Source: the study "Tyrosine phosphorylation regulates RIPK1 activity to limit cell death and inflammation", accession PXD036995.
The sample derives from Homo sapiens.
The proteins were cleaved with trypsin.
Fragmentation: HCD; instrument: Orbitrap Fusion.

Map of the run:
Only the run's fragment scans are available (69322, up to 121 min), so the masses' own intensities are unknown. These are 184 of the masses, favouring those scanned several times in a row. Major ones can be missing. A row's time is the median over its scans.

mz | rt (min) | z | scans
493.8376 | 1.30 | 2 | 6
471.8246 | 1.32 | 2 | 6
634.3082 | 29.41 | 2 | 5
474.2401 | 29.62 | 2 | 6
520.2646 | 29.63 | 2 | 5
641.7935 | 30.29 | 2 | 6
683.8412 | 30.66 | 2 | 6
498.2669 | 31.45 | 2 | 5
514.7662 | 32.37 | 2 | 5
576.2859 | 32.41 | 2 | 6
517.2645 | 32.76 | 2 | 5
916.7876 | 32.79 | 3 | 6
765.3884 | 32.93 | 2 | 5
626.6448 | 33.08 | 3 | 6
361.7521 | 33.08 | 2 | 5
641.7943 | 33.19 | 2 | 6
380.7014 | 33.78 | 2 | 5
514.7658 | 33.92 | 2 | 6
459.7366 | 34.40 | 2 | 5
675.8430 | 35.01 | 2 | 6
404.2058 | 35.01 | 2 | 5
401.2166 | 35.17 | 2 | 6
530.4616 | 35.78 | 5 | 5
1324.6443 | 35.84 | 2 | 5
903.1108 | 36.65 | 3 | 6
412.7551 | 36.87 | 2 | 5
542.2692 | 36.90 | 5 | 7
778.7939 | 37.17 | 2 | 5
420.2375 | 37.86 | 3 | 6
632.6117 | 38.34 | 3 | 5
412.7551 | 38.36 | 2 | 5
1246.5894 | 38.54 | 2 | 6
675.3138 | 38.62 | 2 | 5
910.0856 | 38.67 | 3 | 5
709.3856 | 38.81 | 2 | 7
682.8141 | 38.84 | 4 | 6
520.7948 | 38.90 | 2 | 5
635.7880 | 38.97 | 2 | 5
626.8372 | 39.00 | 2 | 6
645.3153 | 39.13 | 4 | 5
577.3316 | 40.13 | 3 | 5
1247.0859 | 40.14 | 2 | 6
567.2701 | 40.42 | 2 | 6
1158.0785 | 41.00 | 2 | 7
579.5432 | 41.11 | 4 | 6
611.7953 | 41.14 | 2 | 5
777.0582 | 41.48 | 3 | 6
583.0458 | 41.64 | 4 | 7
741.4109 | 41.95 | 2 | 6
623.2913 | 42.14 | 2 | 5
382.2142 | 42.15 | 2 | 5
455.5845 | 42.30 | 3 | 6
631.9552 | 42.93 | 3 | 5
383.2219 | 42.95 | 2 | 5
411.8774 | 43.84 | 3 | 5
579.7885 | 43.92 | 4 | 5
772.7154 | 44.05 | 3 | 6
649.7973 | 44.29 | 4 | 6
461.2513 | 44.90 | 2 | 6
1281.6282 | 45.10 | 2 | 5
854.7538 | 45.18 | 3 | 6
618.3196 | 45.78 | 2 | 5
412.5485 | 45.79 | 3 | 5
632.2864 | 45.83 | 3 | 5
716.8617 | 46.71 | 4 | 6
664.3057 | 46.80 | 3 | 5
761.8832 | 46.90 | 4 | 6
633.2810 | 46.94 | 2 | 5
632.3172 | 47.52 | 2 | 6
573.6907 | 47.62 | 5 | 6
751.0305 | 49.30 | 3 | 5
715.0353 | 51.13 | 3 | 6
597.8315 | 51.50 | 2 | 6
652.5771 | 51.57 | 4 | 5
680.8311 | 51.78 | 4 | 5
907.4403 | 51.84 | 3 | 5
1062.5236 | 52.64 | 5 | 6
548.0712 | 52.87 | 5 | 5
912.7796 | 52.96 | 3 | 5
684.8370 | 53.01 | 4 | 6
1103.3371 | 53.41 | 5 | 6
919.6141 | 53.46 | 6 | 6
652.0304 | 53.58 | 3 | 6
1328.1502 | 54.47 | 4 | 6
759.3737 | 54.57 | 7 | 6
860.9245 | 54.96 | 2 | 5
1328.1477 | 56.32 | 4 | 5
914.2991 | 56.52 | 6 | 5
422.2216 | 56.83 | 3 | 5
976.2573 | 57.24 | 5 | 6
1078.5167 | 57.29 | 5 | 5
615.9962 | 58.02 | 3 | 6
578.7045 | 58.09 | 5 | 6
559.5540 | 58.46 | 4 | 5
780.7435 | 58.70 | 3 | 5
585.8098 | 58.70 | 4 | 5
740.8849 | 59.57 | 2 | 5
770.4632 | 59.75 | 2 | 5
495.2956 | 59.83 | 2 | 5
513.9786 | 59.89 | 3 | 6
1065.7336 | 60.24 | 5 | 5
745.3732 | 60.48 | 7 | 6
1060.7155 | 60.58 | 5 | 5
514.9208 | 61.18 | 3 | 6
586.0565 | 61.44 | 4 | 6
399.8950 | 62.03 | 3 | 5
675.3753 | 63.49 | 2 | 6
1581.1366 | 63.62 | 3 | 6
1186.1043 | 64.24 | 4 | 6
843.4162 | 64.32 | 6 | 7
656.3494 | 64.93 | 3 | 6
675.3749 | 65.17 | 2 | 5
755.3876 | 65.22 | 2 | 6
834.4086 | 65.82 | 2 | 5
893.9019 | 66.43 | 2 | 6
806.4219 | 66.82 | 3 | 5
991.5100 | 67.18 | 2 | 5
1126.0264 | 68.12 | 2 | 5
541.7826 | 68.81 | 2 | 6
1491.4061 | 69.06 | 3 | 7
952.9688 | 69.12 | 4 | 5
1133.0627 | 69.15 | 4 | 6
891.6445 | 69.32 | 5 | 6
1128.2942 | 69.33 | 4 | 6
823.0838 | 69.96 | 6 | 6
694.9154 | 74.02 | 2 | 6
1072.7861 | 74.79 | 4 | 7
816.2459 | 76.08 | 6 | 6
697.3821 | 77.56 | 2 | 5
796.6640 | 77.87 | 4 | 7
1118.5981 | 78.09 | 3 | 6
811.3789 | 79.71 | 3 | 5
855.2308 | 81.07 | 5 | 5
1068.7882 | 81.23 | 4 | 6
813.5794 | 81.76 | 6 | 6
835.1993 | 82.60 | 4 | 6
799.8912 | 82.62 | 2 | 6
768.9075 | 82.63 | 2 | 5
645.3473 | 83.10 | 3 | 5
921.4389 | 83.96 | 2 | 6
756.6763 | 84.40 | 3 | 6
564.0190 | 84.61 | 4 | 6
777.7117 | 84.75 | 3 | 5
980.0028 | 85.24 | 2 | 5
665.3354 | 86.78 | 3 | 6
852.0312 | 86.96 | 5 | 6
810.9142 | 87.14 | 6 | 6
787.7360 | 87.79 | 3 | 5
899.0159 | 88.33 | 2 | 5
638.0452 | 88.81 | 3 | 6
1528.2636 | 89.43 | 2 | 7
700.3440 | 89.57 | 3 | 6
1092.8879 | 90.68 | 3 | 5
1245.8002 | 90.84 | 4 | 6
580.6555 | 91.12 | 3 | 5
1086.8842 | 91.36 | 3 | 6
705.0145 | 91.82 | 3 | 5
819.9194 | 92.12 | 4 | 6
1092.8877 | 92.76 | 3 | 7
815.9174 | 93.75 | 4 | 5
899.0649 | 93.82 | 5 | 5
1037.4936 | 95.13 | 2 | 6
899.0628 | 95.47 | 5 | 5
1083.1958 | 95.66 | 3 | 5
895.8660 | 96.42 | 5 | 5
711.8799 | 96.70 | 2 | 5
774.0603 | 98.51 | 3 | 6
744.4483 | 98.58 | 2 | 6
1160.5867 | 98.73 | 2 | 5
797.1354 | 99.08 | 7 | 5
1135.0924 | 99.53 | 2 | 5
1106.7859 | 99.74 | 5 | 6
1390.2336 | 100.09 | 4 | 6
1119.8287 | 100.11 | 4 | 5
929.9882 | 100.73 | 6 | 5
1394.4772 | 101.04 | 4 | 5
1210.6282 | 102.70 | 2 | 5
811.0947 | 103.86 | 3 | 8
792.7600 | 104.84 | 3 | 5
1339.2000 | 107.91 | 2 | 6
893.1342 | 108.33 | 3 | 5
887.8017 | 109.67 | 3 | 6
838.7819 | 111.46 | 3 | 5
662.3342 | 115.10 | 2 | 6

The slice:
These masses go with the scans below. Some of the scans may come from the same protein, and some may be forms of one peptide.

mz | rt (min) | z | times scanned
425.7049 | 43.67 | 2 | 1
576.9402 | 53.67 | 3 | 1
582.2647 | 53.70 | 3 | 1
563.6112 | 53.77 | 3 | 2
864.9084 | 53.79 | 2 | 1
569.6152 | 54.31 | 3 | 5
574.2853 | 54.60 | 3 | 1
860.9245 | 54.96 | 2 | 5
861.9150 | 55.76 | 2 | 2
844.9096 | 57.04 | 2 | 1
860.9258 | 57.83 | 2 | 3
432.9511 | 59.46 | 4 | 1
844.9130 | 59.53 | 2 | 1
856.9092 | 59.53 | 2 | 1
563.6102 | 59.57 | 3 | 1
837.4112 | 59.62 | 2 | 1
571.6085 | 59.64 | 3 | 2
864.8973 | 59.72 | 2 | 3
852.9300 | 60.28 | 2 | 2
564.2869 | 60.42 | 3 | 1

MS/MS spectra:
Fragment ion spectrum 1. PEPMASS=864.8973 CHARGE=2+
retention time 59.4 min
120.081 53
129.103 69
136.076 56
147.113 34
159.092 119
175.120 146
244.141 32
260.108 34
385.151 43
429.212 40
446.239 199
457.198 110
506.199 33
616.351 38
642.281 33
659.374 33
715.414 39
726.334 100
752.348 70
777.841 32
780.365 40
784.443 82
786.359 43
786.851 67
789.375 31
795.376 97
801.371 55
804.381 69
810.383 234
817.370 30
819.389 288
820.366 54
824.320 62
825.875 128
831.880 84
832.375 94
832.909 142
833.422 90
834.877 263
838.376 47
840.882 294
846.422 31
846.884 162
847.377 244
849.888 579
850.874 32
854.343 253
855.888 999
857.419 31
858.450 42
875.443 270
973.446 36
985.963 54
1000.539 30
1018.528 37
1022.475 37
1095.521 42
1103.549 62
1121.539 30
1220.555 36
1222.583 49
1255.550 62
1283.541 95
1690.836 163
Candidate: MQSLQLDC(cam)VAVPSSR plus a calcium ion in place of two protons (+37.947 Da), site not determined
P(correct): 0.40
Source protein: Receptor-interacting serine/threonine-protein kinase 1 (RIPK1, Q13546), if the peptide is right
Fragment matches:
175.120: y1+
244.141: y2-H2O+
260.108: b2+
429.212: y4-NH3+
446.239: y4+
506.199: y9-NH3++
616.351: y6+
715.414: y7+
726.334: y13-H2O++
854.343: b7+
855.888: parent-H2O++
875.443: y8+
1255.550: a11+
1283.541: b11+

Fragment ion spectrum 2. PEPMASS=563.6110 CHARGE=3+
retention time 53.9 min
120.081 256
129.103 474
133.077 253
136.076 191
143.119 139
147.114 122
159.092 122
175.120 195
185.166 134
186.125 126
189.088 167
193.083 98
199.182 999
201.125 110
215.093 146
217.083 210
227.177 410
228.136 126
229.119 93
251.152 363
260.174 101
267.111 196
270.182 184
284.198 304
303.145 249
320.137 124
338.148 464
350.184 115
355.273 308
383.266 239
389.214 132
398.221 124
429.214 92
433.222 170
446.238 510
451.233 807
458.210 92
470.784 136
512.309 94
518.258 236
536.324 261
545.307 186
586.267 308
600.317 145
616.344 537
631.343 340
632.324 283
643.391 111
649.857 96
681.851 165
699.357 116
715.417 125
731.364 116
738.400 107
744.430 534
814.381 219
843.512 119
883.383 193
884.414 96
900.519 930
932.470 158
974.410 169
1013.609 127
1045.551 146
Candidate: M(ox)QS(-h2o)LQLDC(cam)VAVPSSR
P(correct): 0.80
Could also be: M(ox)QSLQLD(-h2o)C(cam)VAVPSSR (confidence 0.05)
Same sequence; the site is what is uncertain.
Source protein: Receptor-interacting serine/threonine-protein kinase 1 (RIPK1, Q13546)
Fragment matches for the first candidate:
175.120: y1+
429.214: y4-NH3+
446.238: y4+
458.210: b4+
545.307: y5+
586.267: b5+
616.344: y6+
699.357: b6+
715.417: y7+
814.381: b7+
974.410: b8+

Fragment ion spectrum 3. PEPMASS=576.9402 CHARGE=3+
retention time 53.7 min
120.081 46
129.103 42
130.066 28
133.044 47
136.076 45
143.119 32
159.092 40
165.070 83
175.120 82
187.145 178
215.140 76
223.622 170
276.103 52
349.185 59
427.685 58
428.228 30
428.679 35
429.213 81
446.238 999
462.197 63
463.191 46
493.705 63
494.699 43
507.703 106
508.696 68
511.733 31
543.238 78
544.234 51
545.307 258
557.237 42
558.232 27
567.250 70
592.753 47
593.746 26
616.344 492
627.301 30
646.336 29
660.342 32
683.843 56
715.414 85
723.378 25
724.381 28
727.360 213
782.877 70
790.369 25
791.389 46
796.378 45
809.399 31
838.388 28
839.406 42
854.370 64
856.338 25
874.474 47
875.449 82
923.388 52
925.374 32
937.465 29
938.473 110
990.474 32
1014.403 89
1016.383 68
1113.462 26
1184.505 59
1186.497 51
Candidate: M(ox)QSLQLDC(cam)VAVPSSR with a sodium ion in place of a proton (+21.982 Da); the site is not settled
P(correct): 0.90
Source protein: Receptor-interacting serine/threonine-protein kinase 1 (RIPK1, Q13546)
Fragment matches:
133.044: Imm-C(cam)
175.120: y1+
223.622: y4++
276.103: b2+
349.185: y3+
428.228: y4-H2O+
429.213: y4-NH3+
446.238: y4+
545.307: y5+
616.344: y6+
627.301: y11++
683.843: y12++
715.414: y7+
727.360: y13++
782.877: y14-NH3++
790.369: b7-CH4SO+
791.389: y14++
854.370: b7+
875.449: y8+
1014.403: b8+
1184.505: b10+

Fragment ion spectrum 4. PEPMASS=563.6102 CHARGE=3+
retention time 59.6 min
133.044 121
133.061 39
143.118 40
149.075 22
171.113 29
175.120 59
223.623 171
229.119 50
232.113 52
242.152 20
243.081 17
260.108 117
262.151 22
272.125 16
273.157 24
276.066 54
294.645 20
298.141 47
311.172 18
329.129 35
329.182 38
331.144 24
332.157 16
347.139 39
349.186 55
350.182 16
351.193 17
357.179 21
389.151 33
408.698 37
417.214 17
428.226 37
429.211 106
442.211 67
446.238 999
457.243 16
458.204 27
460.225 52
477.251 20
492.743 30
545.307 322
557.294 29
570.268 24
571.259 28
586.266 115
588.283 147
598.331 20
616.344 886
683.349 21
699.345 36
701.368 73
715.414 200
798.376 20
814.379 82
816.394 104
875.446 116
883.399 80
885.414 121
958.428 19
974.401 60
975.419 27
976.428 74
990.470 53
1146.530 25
Compared with scan 3, this peptide measures about 39.99 Da lighter. Recurring here: that scan's y1+, y3+, y4+, y4++, y5+, y6+, y7+ and y8+. Moved by the same mass: that scan's b7+ to 814.379, b8+ to 974.401.
Candidate: M(ox)QS(-h2o)LQLDC(cam)VAVPSSR
P(correct): 0.85
Source protein: Receptor-interacting serine/threonine-protein kinase 1 (RIPK1, Q13546)
Fragment matches:
133.044: Imm-C(cam)
143.118: internal-VA-CO
171.113: internal-VA
175.120: y1+
223.623: y4++
229.119: internal-LD
232.113: internal-C(cam)V-CO
242.152: internal-LQ
260.108: internal-C(cam)V
262.151: y2+
272.125: internal-PSS
273.157: y5++
276.066: internal-DC(cam)
311.172: internal-QS(-h2o)L
331.144: internal-C(cam)VA
332.157: y3-NH3+
349.186: y3+
357.179: internal-QLD
389.151: internal-LDC(cam)
428.226: y4-H2O+
429.211: y4-NH3+
446.238: y4+
458.204: b4+
545.307: y5+
586.266: b5+
598.331: y6-H2O+
616.344: y6+
699.345: b6+
715.414: y7+
814.379: b7+
875.446: y8+
974.401: b8+
990.470: y9+

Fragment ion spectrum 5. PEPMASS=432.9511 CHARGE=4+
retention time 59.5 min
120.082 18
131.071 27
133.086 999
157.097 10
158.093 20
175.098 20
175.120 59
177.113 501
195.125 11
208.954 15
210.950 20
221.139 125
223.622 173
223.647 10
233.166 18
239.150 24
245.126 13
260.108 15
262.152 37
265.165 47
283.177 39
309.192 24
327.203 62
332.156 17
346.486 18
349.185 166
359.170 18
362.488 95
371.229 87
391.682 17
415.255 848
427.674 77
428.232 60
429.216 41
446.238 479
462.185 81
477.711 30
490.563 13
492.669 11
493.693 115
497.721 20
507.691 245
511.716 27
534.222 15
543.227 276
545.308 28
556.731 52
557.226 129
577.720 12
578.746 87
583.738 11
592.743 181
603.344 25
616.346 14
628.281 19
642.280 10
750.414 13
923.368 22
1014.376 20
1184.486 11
Same neutral mass as scan 3, in a different charge state, but 6 min later. A modification may sit on another residue here, which would move the fragments between the two sites. Shared peaks include that scan's b10+, y1+, y3+, y4+, y4++, y5+ and y6+.
Candidate: MQSLQLDC(cam)VAVPSSR plus a calcium ion in place of two protons (+37.947 Da), site not determined
P(correct): 0.90
Source protein: Receptor-interacting serine/threonine-protein kinase 1 (RIPK1, Q13546)
Fragment matches:
158.093: y1-NH3+
175.098: y3++
175.120: y1+
223.622: y4++
245.126: y2-NH3+
260.108: b2+
262.152: y2+
332.156: y3-NH3+
349.185: y3+
428.232: y4-H2O+
429.216: y4-NH3+
446.238: y4+
545.308: y5+
616.346: y6+
1014.376: b8+
1184.486: b10+

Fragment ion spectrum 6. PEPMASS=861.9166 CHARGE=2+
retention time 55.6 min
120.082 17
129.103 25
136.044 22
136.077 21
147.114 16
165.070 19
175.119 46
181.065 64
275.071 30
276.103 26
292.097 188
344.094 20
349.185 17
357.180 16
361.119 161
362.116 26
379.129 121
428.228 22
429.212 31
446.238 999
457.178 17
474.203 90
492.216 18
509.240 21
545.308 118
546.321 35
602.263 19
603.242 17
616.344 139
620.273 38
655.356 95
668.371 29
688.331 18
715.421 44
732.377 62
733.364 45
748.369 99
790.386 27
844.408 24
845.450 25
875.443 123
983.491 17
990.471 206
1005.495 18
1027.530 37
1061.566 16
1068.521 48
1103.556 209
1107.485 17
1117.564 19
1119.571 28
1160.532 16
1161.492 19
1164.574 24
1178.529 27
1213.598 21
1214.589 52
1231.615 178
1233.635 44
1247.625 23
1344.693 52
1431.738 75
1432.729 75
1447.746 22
Against scan 5, the neutral mass is about 5.96 Da lighter. The peaks in common include scan 5's y1+, y3+, y4+, y5+ and y6+. Shifted by that mass: that scan's b10+ to 1178.529.
Candidate: M(diox)QSLQLDC(cam)VAVPSSR
P(correct): 0.85
Source protein: Receptor-interacting serine/threonine-protein kinase 1 (RIPK1, Q13546)
Fragment matches:
136.044: a1+
175.119: y1+
275.071: b2-NH3+
292.097: b2+
349.185: y3+
357.180: internal-QLD
361.119: b3-H2O+
379.129: b3+
428.228: y4-H2O+
429.212: y4-NH3+
446.238: y4+
474.203: b4-H2O+
492.216: b4+
545.308: y5+
602.263: b5-H2O+
603.242: b5-NH3+
616.344: y6+
620.273: b5+
733.364: b6+
875.443: y8+
990.471: y9+
1103.556: y10+
1107.485: b9+
1161.492: b10-NH3+
1178.529: b10+
1213.598: y11-H2O+
1214.589: y11-NH3+
1231.615: y11+
1344.693: y12+
1431.738: y13+

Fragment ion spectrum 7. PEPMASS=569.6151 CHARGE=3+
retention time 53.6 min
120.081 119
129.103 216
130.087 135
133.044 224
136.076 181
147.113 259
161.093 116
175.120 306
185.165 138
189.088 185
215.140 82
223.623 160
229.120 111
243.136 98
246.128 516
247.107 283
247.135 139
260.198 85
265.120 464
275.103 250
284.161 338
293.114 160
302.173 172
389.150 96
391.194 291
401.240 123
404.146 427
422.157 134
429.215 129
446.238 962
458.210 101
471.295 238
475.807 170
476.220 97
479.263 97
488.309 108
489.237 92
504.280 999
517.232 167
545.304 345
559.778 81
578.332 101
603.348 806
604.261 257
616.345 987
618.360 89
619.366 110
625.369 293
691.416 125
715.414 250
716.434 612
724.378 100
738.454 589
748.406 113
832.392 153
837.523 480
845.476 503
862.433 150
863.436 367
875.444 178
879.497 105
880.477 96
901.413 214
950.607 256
Relative to scan 4, this peptide measures about 18.01 Da heavier. Recurring here: scan 4's y1+, y4+, y4++, y5+, y6+, y7+ and y8+. Moved by the same mass: that scan's b4+ to 476.220, b7+ to 832.392.
Candidate: M(ox)QSLQLDC(cam)VAVPSSR
P(correct): 0.99
Source protein: Receptor-interacting serine/threonine-protein kinase 1 (RIPK1, Q13546)
Fragment matches:
133.044: Imm-C(cam)
175.120: y1+
223.623: y4++
284.161: internal-VPS
389.150: internal-LDC(cam)
429.215: y4-NH3+
446.238: y4+
458.210: b4-H2O+
476.220: b4+
545.304: y5+
616.345: y6+
715.414: y7+
832.392: b7+
875.444: y8+
Further peaks fit a co-eluting peptide: STLVLHDLLK/2 at m/z 569.85, with y1+ 147.113, b2+ 189.088, y2+ 260.198, b3+ 302.173, b4+ 401.240, y4+ 488.309, y5+ 625.369, y6+ 738.454, y7+ 837.523, b8+ 879.497, y8+ 950.607

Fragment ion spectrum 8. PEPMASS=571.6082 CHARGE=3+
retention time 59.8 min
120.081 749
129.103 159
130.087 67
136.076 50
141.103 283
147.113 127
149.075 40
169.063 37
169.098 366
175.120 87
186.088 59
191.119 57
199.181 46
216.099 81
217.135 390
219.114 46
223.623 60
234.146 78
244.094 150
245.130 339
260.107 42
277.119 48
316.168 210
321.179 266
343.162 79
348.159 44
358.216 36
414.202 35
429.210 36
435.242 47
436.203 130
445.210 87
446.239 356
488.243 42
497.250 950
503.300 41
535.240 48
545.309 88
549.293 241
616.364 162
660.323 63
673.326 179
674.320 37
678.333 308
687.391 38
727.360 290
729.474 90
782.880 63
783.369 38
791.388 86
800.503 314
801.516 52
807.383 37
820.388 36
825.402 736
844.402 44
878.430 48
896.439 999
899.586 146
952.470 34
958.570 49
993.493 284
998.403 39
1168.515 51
Candidate: MQSLQLDC(cam)VAVPSSR plus a sodium ion in place of a proton (+21.982 Da), site not determined
P(correct): 0.40
Source protein: Receptor-interacting serine/threonine-protein kinase 1 (RIPK1, Q13546), if the peptide is right
Fragment matches:
175.120: y1+
223.623: y4++
260.107: b2+
429.210: y4-NH3+
446.239: y4+
545.309: y5+
727.360: y13++
782.880: y14-NH3++
791.388: y14++
998.403: b8+
1168.515: b10+

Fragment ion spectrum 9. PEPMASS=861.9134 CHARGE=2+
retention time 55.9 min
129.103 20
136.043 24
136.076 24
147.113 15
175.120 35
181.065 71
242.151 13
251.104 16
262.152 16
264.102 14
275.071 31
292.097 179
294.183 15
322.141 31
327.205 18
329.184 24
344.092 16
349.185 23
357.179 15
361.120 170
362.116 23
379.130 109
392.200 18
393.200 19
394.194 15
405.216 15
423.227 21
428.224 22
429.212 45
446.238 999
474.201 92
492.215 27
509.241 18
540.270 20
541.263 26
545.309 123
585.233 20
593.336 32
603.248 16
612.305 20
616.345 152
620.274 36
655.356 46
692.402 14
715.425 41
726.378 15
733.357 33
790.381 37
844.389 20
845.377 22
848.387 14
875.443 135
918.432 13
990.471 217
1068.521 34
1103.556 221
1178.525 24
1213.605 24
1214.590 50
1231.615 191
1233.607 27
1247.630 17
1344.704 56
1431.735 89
The same precursor as scan 6 and at about the same time. Shared peaks include scan 6's y5+, y6+, y8+, y9+, y10+, y11+, y12+ and y13+.
Candidate: M(diox)QSLQLDC(cam)VAVPSSR
P(correct): 0.85
Source protein: Receptor-interacting serine/threonine-protein kinase 1 (RIPK1, Q13546)
Fragment matches:
136.043: a1+
175.120: y1+
242.151: internal-LQ
262.152: y2+
264.102: a2+
275.071: b2-NH3+
292.097: b2+
329.184: internal-QSL
349.185: y3+
357.179: internal-QLD
361.120: b3-H2O+
379.130: b3+
428.224: y4-H2O+
429.212: y4-NH3+
446.238: y4+
474.201: b4-H2O+
492.215: b4+
545.309: y5+
603.248: b5-NH3+
616.345: y6+
620.274: b5+
733.357: b6+
848.387: b7+
875.443: y8+
990.471: y9+
1103.556: y10+
1178.525: b10+
1213.605: y11-H2O+
1214.590: y11-NH3+
1231.615: y11+
1344.704: y12+
1431.735: y13+

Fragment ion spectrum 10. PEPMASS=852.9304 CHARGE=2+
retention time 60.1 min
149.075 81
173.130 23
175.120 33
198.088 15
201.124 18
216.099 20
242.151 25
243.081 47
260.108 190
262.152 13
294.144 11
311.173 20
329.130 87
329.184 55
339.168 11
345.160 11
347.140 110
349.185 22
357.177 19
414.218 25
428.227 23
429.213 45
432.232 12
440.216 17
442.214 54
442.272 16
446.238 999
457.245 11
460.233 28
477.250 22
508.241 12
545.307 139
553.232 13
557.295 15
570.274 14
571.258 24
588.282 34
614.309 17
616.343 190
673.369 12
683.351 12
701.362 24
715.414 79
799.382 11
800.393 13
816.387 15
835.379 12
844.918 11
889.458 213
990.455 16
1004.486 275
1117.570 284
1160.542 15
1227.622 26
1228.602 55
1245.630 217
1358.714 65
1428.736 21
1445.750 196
Compared with scan 7, the neutral mass is about 1.98 Da lighter. Recurring here: that scan's y1+, y4+, y5+, y6+ and y7+.
Candidate: MQSLQLDC(pam)VAVPSSR
P(correct): 0.90
Source protein: Receptor-interacting serine/threonine-protein kinase 1 (RIPK1, Q13546)
Fragment matches:
173.130: internal-SL-CO
175.120: y1+
198.088: internal-QS-H2O
201.124: internal-SL
216.099: internal-QS
242.151: internal-LQ
243.081: b2-NH3+
260.108: b2+
262.152: y2+
311.173: internal-QSL-H2O
329.130: b3-H2O+
329.184: internal-QSL
345.160: internal-C(pam)VA
347.140: b3+
349.185: y3+
357.177: internal-QLD
428.227: y4-H2O+
429.213: y4-NH3+
442.214: b4-H2O+
446.238: y4+
457.245: internal-QSLQ
545.307: y5+
570.274: b5-H2O+
571.258: b5-NH3+
588.282: b5+
614.309: y11-H2O++
616.343: y6+
673.369: a6+
683.351: b6-H2O+
701.362: b6+
715.414: y7+
816.387: b7+
889.458: y8+
1004.486: y9+
1117.570: y10+
1160.542: b10+
1227.622: y11-H2O+
1228.602: y11-NH3+
1245.630: y11+
1358.714: y12+
1428.736: y13-NH3+
1445.750: y13+

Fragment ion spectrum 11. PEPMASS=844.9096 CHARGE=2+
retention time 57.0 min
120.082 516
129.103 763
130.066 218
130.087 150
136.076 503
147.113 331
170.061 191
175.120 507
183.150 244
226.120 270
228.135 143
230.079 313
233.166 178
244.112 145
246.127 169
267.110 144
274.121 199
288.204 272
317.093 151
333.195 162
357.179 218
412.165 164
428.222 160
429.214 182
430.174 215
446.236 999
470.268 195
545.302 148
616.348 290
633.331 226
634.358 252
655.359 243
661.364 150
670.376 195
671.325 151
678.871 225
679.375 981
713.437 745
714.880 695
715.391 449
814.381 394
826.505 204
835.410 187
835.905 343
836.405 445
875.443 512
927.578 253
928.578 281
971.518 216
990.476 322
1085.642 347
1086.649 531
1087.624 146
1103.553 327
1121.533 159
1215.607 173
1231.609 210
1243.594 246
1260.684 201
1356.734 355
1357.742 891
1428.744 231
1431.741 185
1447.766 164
Same neutral mass as scan 4, at another charge, but 3 min earlier. Recurring here: that scan's b7+, y1+, y4+, y5+, y6+, y8+ and y9+.
Candidate: M(ox)QS(-h2o)LQLDC(cam)VAVPSSR
P(correct): 0.75
Source protein: Receptor-interacting serine/threonine-protein kinase 1 (RIPK1, Q13546), if the peptide is right
Fragment matches:
175.120: y1+
357.179: internal-QLD
428.222: y4-H2O+
429.214: y4-NH3+
446.236: y4+
545.302: y5+
616.348: y6+
814.381: b7+
835.905: parent-H2O++
836.405: parent-NH3++
875.443: y8+
990.476: y9+
1103.553: y10+
1231.609: y11+
1243.594: b11+

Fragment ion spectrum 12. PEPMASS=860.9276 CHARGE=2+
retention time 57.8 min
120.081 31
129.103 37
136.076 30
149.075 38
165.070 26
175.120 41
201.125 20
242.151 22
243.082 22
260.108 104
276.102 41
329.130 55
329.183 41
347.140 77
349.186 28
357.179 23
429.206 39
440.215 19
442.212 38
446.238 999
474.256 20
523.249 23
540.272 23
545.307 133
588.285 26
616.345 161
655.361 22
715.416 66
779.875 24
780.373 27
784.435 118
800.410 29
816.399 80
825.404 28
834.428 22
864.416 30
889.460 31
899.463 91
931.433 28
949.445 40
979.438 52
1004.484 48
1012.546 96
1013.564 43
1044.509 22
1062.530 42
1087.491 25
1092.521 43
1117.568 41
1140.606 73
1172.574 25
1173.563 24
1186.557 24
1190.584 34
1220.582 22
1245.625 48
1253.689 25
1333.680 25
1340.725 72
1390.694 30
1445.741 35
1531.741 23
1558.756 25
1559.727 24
Compared with scan 7, this peptide measures about 14.02 Da heavier. The peaks in common include that scan's y1+, y4+, y5+, y6+ and y7+. Shifted by that mass: that scan's y8+ to 889.460.
Candidate: M(ox)QSLQLDC(pam)VAVPSSR
P(correct): 0.90
Source protein: Receptor-interacting serine/threonine-protein kinase 1 (RIPK1, Q13546)
Fragment matches:
175.120: y1+
201.125: internal-SL
242.151: internal-LQ
276.102: b2+
329.183: internal-QSL
349.186: y3+
357.179: internal-QLD
429.206: y4-NH3+
446.238: y4+
545.307: y5+
616.345: y6+
715.416: y7+
889.460: y8+
1004.484: y9+
1087.491: b9-H2O+
1117.568: y10+
1245.625: y11+
1340.725: y12-H2O+
1445.741: y13+

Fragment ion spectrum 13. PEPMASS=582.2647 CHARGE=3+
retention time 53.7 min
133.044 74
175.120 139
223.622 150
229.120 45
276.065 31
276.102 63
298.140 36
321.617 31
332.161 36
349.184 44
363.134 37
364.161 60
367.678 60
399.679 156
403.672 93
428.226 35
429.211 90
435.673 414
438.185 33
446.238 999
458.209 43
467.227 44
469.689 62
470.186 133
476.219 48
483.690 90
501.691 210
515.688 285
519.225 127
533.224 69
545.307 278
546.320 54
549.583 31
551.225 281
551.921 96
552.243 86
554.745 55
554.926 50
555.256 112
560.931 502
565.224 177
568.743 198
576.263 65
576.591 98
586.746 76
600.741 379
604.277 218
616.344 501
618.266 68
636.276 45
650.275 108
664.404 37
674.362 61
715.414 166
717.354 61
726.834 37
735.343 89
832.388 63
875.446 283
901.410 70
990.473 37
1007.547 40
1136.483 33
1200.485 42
Against scan 5, the neutral mass is about 16.00 Da heavier. The peaks in common include scan 5's y1+, y3+, y4+, y4++, y5+ and y6+. Shifted by that mass: scan 5's b2+ to 276.102, b10+ to 1200.485.
Candidate: M(ox)QSLQLDC(cam)VAVPSSR plus a calcium ion in place of two protons (+37.947 Da), site not determined
P(correct): 0.90
Source protein: Receptor-interacting serine/threonine-protein kinase 1 (RIPK1, Q13546)
Fragment matches:
133.044: Imm-C(cam)
175.120: y1+
223.622: y4++
276.102: b2+
332.161: y3-NH3+
349.184: y3+
363.134: b3+
428.226: y4-H2O+
429.211: y4-NH3+
446.238: y4+
458.209: b4-H2O+
476.219: b4+
545.307: y5+
560.931: parent-CH4SO+++
576.263: parent-H2O+++
576.591: parent-NH3+++
604.277: b5+
616.344: y6+
715.414: y7+
726.834: y13-NH3++
735.343: y13++
875.446: y8+
1136.483: b10-CH4SO+
1200.485: b10+

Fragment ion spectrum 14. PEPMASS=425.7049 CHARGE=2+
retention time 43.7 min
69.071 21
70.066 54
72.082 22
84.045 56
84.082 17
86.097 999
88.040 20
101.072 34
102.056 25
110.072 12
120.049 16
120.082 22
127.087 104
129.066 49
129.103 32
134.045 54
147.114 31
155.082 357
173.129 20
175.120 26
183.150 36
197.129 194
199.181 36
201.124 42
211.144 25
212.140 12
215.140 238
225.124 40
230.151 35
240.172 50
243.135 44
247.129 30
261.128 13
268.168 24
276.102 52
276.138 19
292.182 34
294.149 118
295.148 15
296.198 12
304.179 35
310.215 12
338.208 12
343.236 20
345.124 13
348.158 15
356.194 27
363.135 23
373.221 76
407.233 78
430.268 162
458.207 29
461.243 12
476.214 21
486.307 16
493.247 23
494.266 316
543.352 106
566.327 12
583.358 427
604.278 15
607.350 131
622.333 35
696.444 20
Relative to scan 13, the neutral mass is about 894.38 Da lighter. Shared peaks include that scan's b2+, b3+, b4+ and b5+.
Candidate: M(ox)QSLQLD
P(correct): 0.55
Source protein: Receptor-interacting serine/threonine-protein kinase 1 (RIPK1, Q13546), if the peptide is right
Fragment matches:
84.045: Imm-Q-NH3
86.097: Imm-L/I
88.040: Imm-D
101.072: Imm-Q
120.049: a1+
134.045: y1+
247.129: y2+
276.102: b2+
345.124: b3-H2O+
363.135: b3+
458.207: b4-H2O+
476.214: b4+
604.278: b5+

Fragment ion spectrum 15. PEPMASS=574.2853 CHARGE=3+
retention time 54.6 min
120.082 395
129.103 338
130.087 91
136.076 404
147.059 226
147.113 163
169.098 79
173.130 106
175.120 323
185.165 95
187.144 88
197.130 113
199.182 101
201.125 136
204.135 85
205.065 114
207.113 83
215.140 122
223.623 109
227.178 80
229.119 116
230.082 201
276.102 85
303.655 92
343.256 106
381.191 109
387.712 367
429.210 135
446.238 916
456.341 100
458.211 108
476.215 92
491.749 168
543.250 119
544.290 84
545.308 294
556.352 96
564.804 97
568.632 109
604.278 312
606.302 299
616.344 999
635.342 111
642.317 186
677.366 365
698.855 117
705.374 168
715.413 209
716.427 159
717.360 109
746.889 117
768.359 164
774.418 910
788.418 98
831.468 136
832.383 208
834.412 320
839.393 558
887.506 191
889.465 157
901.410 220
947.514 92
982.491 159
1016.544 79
The same neutral mass as scan 12, at another charge, but 3 min earlier. Recurring here: scan 12's b2+, y1+, y4+, y5+, y6+, y7+ and y8+.
Candidate: M(ox)QSLQLDC(pam)VAVPSSR
P(correct): 0.90
Source protein: Receptor-interacting serine/threonine-protein kinase 1 (RIPK1, Q13546)
Fragment matches:
175.120: y1+
223.623: y4++
276.102: b2+
429.210: y4-NH3+
446.238: y4+
458.211: b4-H2O+
476.215: b4+
545.308: y5+
604.278: b5+
616.344: y6+
715.413: y7+
717.360: b6+
832.383: b7+
889.465: y8+

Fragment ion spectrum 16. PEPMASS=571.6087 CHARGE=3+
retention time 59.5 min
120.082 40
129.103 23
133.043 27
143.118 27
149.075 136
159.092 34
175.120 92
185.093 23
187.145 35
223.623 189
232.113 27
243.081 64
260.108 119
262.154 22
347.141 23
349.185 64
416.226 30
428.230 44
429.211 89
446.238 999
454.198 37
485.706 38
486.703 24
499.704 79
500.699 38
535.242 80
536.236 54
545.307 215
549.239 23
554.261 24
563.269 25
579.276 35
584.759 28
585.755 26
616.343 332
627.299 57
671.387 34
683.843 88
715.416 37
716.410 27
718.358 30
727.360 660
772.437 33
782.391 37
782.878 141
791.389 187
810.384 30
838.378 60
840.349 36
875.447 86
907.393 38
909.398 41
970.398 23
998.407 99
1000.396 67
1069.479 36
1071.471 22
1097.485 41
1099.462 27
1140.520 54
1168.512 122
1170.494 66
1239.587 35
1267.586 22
Relative to scan 3, this peptide measures about 15.99 Da lighter. Shared peaks include scan 3's y5+, y6+, y7+, y8+, y11++, y12++, y13++ and y14++. Moved by the same mass: that scan's b2+ to 260.108, b7+ to 838.378, b8+ to 998.407, b10+ to 1168.512.
Candidate: MQSLQLDC(cam)VAVPSSR and a sodium ion in place of a proton (+21.982 Da), position not fixed by the fragments
P(correct): 0.90
Source protein: Receptor-interacting serine/threonine-protein kinase 1 (RIPK1, Q13546)
Fragment matches:
133.043: Imm-C(cam)
175.120: y1+
185.093: internal-PS
223.623: y4++
232.113: a2+
243.081: b2-NH3+
260.108: b2+
262.154: y2+
347.141: b3+
349.185: y3+
428.230: y4-H2O+
429.211: y4-NH3+
446.238: y4+
545.307: y5+
554.261: y10-H2O++
563.269: y10++
616.343: y6+
627.299: y11++
683.843: y12++
715.416: y7+
718.358: y13-H2O++
727.360: y13++
782.391: y14-H2O++
782.878: y14-NH3++
791.389: y14++
810.384: a7+
838.378: b7+
875.447: y8+
998.407: b8+
1069.479: a9+
1097.485: b9+
1140.520: a10+
1168.512: b10+
1239.587: a11+
1267.586: b11+

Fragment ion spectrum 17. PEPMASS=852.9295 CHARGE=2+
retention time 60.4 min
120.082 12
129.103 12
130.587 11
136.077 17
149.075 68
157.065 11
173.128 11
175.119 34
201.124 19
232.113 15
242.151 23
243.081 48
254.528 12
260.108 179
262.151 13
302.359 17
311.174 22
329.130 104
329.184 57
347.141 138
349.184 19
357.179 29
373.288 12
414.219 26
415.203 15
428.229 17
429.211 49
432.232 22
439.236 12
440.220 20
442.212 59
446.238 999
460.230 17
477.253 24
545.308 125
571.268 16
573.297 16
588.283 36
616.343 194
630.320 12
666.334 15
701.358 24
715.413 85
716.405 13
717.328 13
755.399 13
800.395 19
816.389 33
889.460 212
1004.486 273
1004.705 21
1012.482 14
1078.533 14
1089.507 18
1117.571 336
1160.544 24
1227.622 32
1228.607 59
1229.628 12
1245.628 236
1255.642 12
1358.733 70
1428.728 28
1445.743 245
Same precursor as scan 10 and at about the same time. Shared peaks include scan 10's y5+, y6+, y7+, y8+, y9+, y10+, y11+ and y13+.
Candidate: MQSLQLDC(pam)VAVPSSR
P(correct): 0.90
Source protein: Receptor-interacting serine/threonine-protein kinase 1 (RIPK1, Q13546)
Fragment matches:
173.128: internal-SL-CO
175.119: y1+
201.124: internal-SL
232.113: a2+
242.151: internal-LQ
243.081: b2-NH3+
260.108: b2+
262.151: y2+
311.174: internal-QSL-H2O
329.130: b3-H2O+
329.184: internal-QSL
347.141: b3+
349.184: y3+
357.179: internal-QLD
428.229: y4-H2O+
429.211: y4-NH3+
432.232: a4+
442.212: b4-H2O+
446.238: y4+
460.230: b4+
545.308: y5+
588.283: b5+
616.343: y6+
701.358: b6+
715.413: y7+
816.389: b7+
889.460: y8+
1004.486: y9+
1089.507: b9+
1117.571: y10+
1160.544: b10+
1227.622: y11-H2O+
1228.607: y11-NH3+
1245.628: y11+
1428.728: y13-NH3+
1445.743: y13+

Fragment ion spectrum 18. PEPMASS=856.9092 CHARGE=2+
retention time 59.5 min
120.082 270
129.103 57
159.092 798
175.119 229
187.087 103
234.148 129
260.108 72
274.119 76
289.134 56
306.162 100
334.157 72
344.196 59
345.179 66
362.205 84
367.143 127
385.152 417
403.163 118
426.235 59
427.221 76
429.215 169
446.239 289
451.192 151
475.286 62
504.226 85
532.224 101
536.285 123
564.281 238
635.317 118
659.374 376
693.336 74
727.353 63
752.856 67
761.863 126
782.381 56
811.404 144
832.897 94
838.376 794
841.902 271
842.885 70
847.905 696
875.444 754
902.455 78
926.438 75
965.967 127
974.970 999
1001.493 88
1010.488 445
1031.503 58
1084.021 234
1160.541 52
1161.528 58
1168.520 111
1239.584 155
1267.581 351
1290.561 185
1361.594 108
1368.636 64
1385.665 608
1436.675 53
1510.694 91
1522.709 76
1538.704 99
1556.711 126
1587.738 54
Same neutral mass and time as scan 16, whose b2+, b7+, b10+, b11+, y4+, y8+ and y13++ recur. So it is probably the same peptide, though this scan can't settle it alone.
Candidate: no reliable match

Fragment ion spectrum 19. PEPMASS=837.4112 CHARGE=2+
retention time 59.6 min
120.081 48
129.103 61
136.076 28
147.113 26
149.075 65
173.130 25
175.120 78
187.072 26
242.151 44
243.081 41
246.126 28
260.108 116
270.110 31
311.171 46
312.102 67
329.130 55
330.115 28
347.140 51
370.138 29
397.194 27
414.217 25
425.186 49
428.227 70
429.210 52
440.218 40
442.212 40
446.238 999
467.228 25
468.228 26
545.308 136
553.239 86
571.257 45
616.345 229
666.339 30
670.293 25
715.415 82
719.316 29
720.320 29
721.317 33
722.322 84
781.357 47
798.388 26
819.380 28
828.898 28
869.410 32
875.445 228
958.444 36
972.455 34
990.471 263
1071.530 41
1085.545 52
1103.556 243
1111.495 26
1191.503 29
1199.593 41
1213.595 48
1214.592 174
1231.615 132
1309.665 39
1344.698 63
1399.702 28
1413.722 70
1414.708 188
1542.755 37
Candidate: no peptide assigned

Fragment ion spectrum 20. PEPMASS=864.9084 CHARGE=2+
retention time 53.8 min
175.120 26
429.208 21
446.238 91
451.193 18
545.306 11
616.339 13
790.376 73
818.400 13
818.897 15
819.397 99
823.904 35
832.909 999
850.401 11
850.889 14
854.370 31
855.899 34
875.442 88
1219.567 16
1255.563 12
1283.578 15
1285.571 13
Candidate: M(ox)QSLQLDC(cam)VAVPSSR with a sodium ion in place of a proton (+21.982 Da) (unlocalised)
P(correct): 0.40
Source protein: Receptor-interacting serine/threonine-protein kinase 1 (RIPK1, Q13546), if the peptide is right
Fragment matches:
175.120: y1+
429.208: y4-NH3+
446.238: y4+
545.306: y5+
616.339: y6+
790.376: b7-CH4SO+
832.909: parent-CH4SO++
854.370: b7+
855.899: parent-H2O++
875.442: y8+
1283.578: b11+

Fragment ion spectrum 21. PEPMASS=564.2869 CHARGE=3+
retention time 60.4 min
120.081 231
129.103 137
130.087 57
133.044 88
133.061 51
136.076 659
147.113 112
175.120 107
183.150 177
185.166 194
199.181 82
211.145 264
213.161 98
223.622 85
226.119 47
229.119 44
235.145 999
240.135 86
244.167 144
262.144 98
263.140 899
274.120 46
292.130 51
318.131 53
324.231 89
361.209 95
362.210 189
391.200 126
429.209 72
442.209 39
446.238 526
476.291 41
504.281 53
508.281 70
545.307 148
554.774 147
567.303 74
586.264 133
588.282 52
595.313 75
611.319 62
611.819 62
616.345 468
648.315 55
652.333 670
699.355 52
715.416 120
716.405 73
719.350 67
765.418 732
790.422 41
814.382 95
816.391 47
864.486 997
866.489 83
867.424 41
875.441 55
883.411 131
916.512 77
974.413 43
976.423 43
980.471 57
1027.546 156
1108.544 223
Against scan 17, the neutral mass is about 14.01 Da lighter. Shared peaks include scan 17's b5+, b7+, y1+, y4+, y5+, y6+ and y7+. Shifted by that mass: scan 17's y8+ to 875.441.
Candidate: MQSLQLDC(cam)VAVPSSR
P(correct): 0.99
Source protein: Receptor-interacting serine/threonine-protein kinase 1 (RIPK1, Q13546)
Fragment matches:
133.044: Imm-C(cam)
175.120: y1+
223.622: y4++
429.209: y4-NH3+
442.209: b4-H2O+
446.238: y4+
545.307: y5+
588.282: b5+
616.345: y6+
715.416: y7+
816.391: b7+
875.441: y8+
976.423: b8+

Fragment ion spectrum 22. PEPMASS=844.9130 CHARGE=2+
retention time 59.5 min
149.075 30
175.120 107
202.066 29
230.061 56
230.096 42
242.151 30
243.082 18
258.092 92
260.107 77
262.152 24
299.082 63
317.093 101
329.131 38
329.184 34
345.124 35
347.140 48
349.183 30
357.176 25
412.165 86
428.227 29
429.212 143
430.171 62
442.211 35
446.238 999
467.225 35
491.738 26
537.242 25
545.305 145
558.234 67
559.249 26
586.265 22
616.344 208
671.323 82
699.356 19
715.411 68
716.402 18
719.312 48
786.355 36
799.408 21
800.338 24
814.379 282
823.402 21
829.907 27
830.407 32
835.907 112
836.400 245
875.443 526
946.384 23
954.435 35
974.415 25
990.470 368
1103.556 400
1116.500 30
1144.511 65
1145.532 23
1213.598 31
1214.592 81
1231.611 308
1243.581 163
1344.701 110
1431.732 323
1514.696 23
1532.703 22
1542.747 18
The same neutral mass and time as scan 4, whose y2+, y3+, y4+, y5+, y6+, y7+, y8+ and y9+ are here too. So this is probably the same peptide, although on its own this scan gives no match.
Candidate: not identified

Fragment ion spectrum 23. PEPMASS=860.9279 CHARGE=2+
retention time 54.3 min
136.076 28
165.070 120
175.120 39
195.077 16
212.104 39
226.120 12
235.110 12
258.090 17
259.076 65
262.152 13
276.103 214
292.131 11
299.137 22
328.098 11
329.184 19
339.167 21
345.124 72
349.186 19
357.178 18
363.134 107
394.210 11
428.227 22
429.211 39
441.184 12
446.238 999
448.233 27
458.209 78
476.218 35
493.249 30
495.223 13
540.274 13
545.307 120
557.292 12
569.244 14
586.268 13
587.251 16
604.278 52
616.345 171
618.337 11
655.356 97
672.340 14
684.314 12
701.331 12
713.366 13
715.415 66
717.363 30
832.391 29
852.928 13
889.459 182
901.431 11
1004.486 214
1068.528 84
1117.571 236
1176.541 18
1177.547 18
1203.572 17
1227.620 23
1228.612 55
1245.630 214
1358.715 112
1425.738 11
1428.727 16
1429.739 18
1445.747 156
The same precursor as scan 12, but 3 min earlier. The peaks in common include scan 12's y5+, y6+, y7+, y8+, y9+, y10+, y11+ and y13+.
Candidate: M(ox)QSLQLDC(pam)VAVPSSR
P(correct): 0.90
Source protein: Receptor-interacting serine/threonine-protein kinase 1 (RIPK1, Q13546)
Fragment matches:
175.120: y1+
212.104: b2-CH4SO+
258.090: b2-H2O+
259.076: b2-NH3+
262.152: y2+
276.103: b2+
299.137: b3-CH4SO+
329.184: internal-QSL
345.124: b3-H2O+
349.186: y3+
357.178: internal-QLD
363.134: b3+
428.227: y4-H2O+
429.211: y4-NH3+
446.238: y4+
458.209: b4-H2O+
476.218: b4+
545.307: y5+
586.268: b5-H2O+
587.251: b5-NH3+
604.278: b5+
616.345: y6+
715.415: y7+
717.363: b6+
832.391: b7+
889.459: y8+
1004.486: y9+
1117.571: y10+
1176.541: b10+
1177.547: b10+ iso1
1227.620: y11-H2O+
1228.612: y11-NH3+
1245.630: y11+
1358.715: y12+
1428.727: y13-NH3+
1429.739: y13-NH3+ iso1
1445.747: y13+

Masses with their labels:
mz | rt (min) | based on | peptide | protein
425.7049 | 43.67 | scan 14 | M(ox)QSLQLD (uncertain) | RIPK1, if the peptide is right
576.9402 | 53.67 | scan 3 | M(ox)QSLQLDC(cam)VAVPSSR with a sodium ion in place of a proton (+21.982 Da); the site is not settled | RIPK1
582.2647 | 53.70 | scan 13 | M(ox)QSLQLDC(cam)VAVPSSR plus a calcium ion in place of two protons (+37.947 Da), site not determined | RIPK1
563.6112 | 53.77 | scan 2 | M(ox)QS(-h2o)LQLDC(cam)VAVPSSR (site uncertain) | RIPK1
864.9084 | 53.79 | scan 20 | M(ox)QSLQLDC(cam)VAVPSSR plus a sodium ion in place of a proton (+21.982 Da), site not determined (only a guess) | RIPK1, if the peptide is right
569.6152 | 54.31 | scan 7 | M(ox)QSLQLDC(cam)VAVPSSR | RIPK1
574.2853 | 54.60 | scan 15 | M(ox)QSLQLDC(pam)VAVPSSR | RIPK1
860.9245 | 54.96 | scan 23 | M(ox)QSLQLDC(pam)VAVPSSR | RIPK1
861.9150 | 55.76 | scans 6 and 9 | M(diox)QSLQLDC(cam)VAVPSSR | RIPK1
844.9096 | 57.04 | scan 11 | M(ox)QS(-h2o)LQLDC(cam)VAVPSSR (uncertain) | RIPK1, if the peptide is right
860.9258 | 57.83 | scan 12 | M(ox)QSLQLDC(pam)VAVPSSR | RIPK1
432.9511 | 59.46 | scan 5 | MQSLQLDC(cam)VAVPSSR and a calcium ion in place of two protons (+37.947 Da), position not fixed by the fragments | RIPK1
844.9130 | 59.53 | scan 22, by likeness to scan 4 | M(ox)QS(-h2o)LQLDC(cam)VAVPSSR | RIPK1
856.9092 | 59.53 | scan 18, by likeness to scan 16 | MQSLQLDC(cam)VAVPSSR with a sodium ion in place of a proton (+21.982 Da) (unlocalised) | RIPK1
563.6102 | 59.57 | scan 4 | M(ox)QS(-h2o)LQLDC(cam)VAVPSSR | RIPK1
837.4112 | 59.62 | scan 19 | unknown | -
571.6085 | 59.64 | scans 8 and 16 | MQSLQLDC(cam)VAVPSSR, carrying a sodium ion in place of a proton (+21.982 Da) at an undetermined site | RIPK1
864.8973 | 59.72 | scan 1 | MQSLQLDC(cam)VAVPSSR plus a calcium ion in place of two protons (+37.947 Da), site not determined (only a guess) | RIPK1, if the peptide is right
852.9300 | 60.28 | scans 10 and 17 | MQSLQLDC(pam)VAVPSSR | RIPK1
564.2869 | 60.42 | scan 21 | MQSLQLDC(cam)VAVPSSR | RIPK1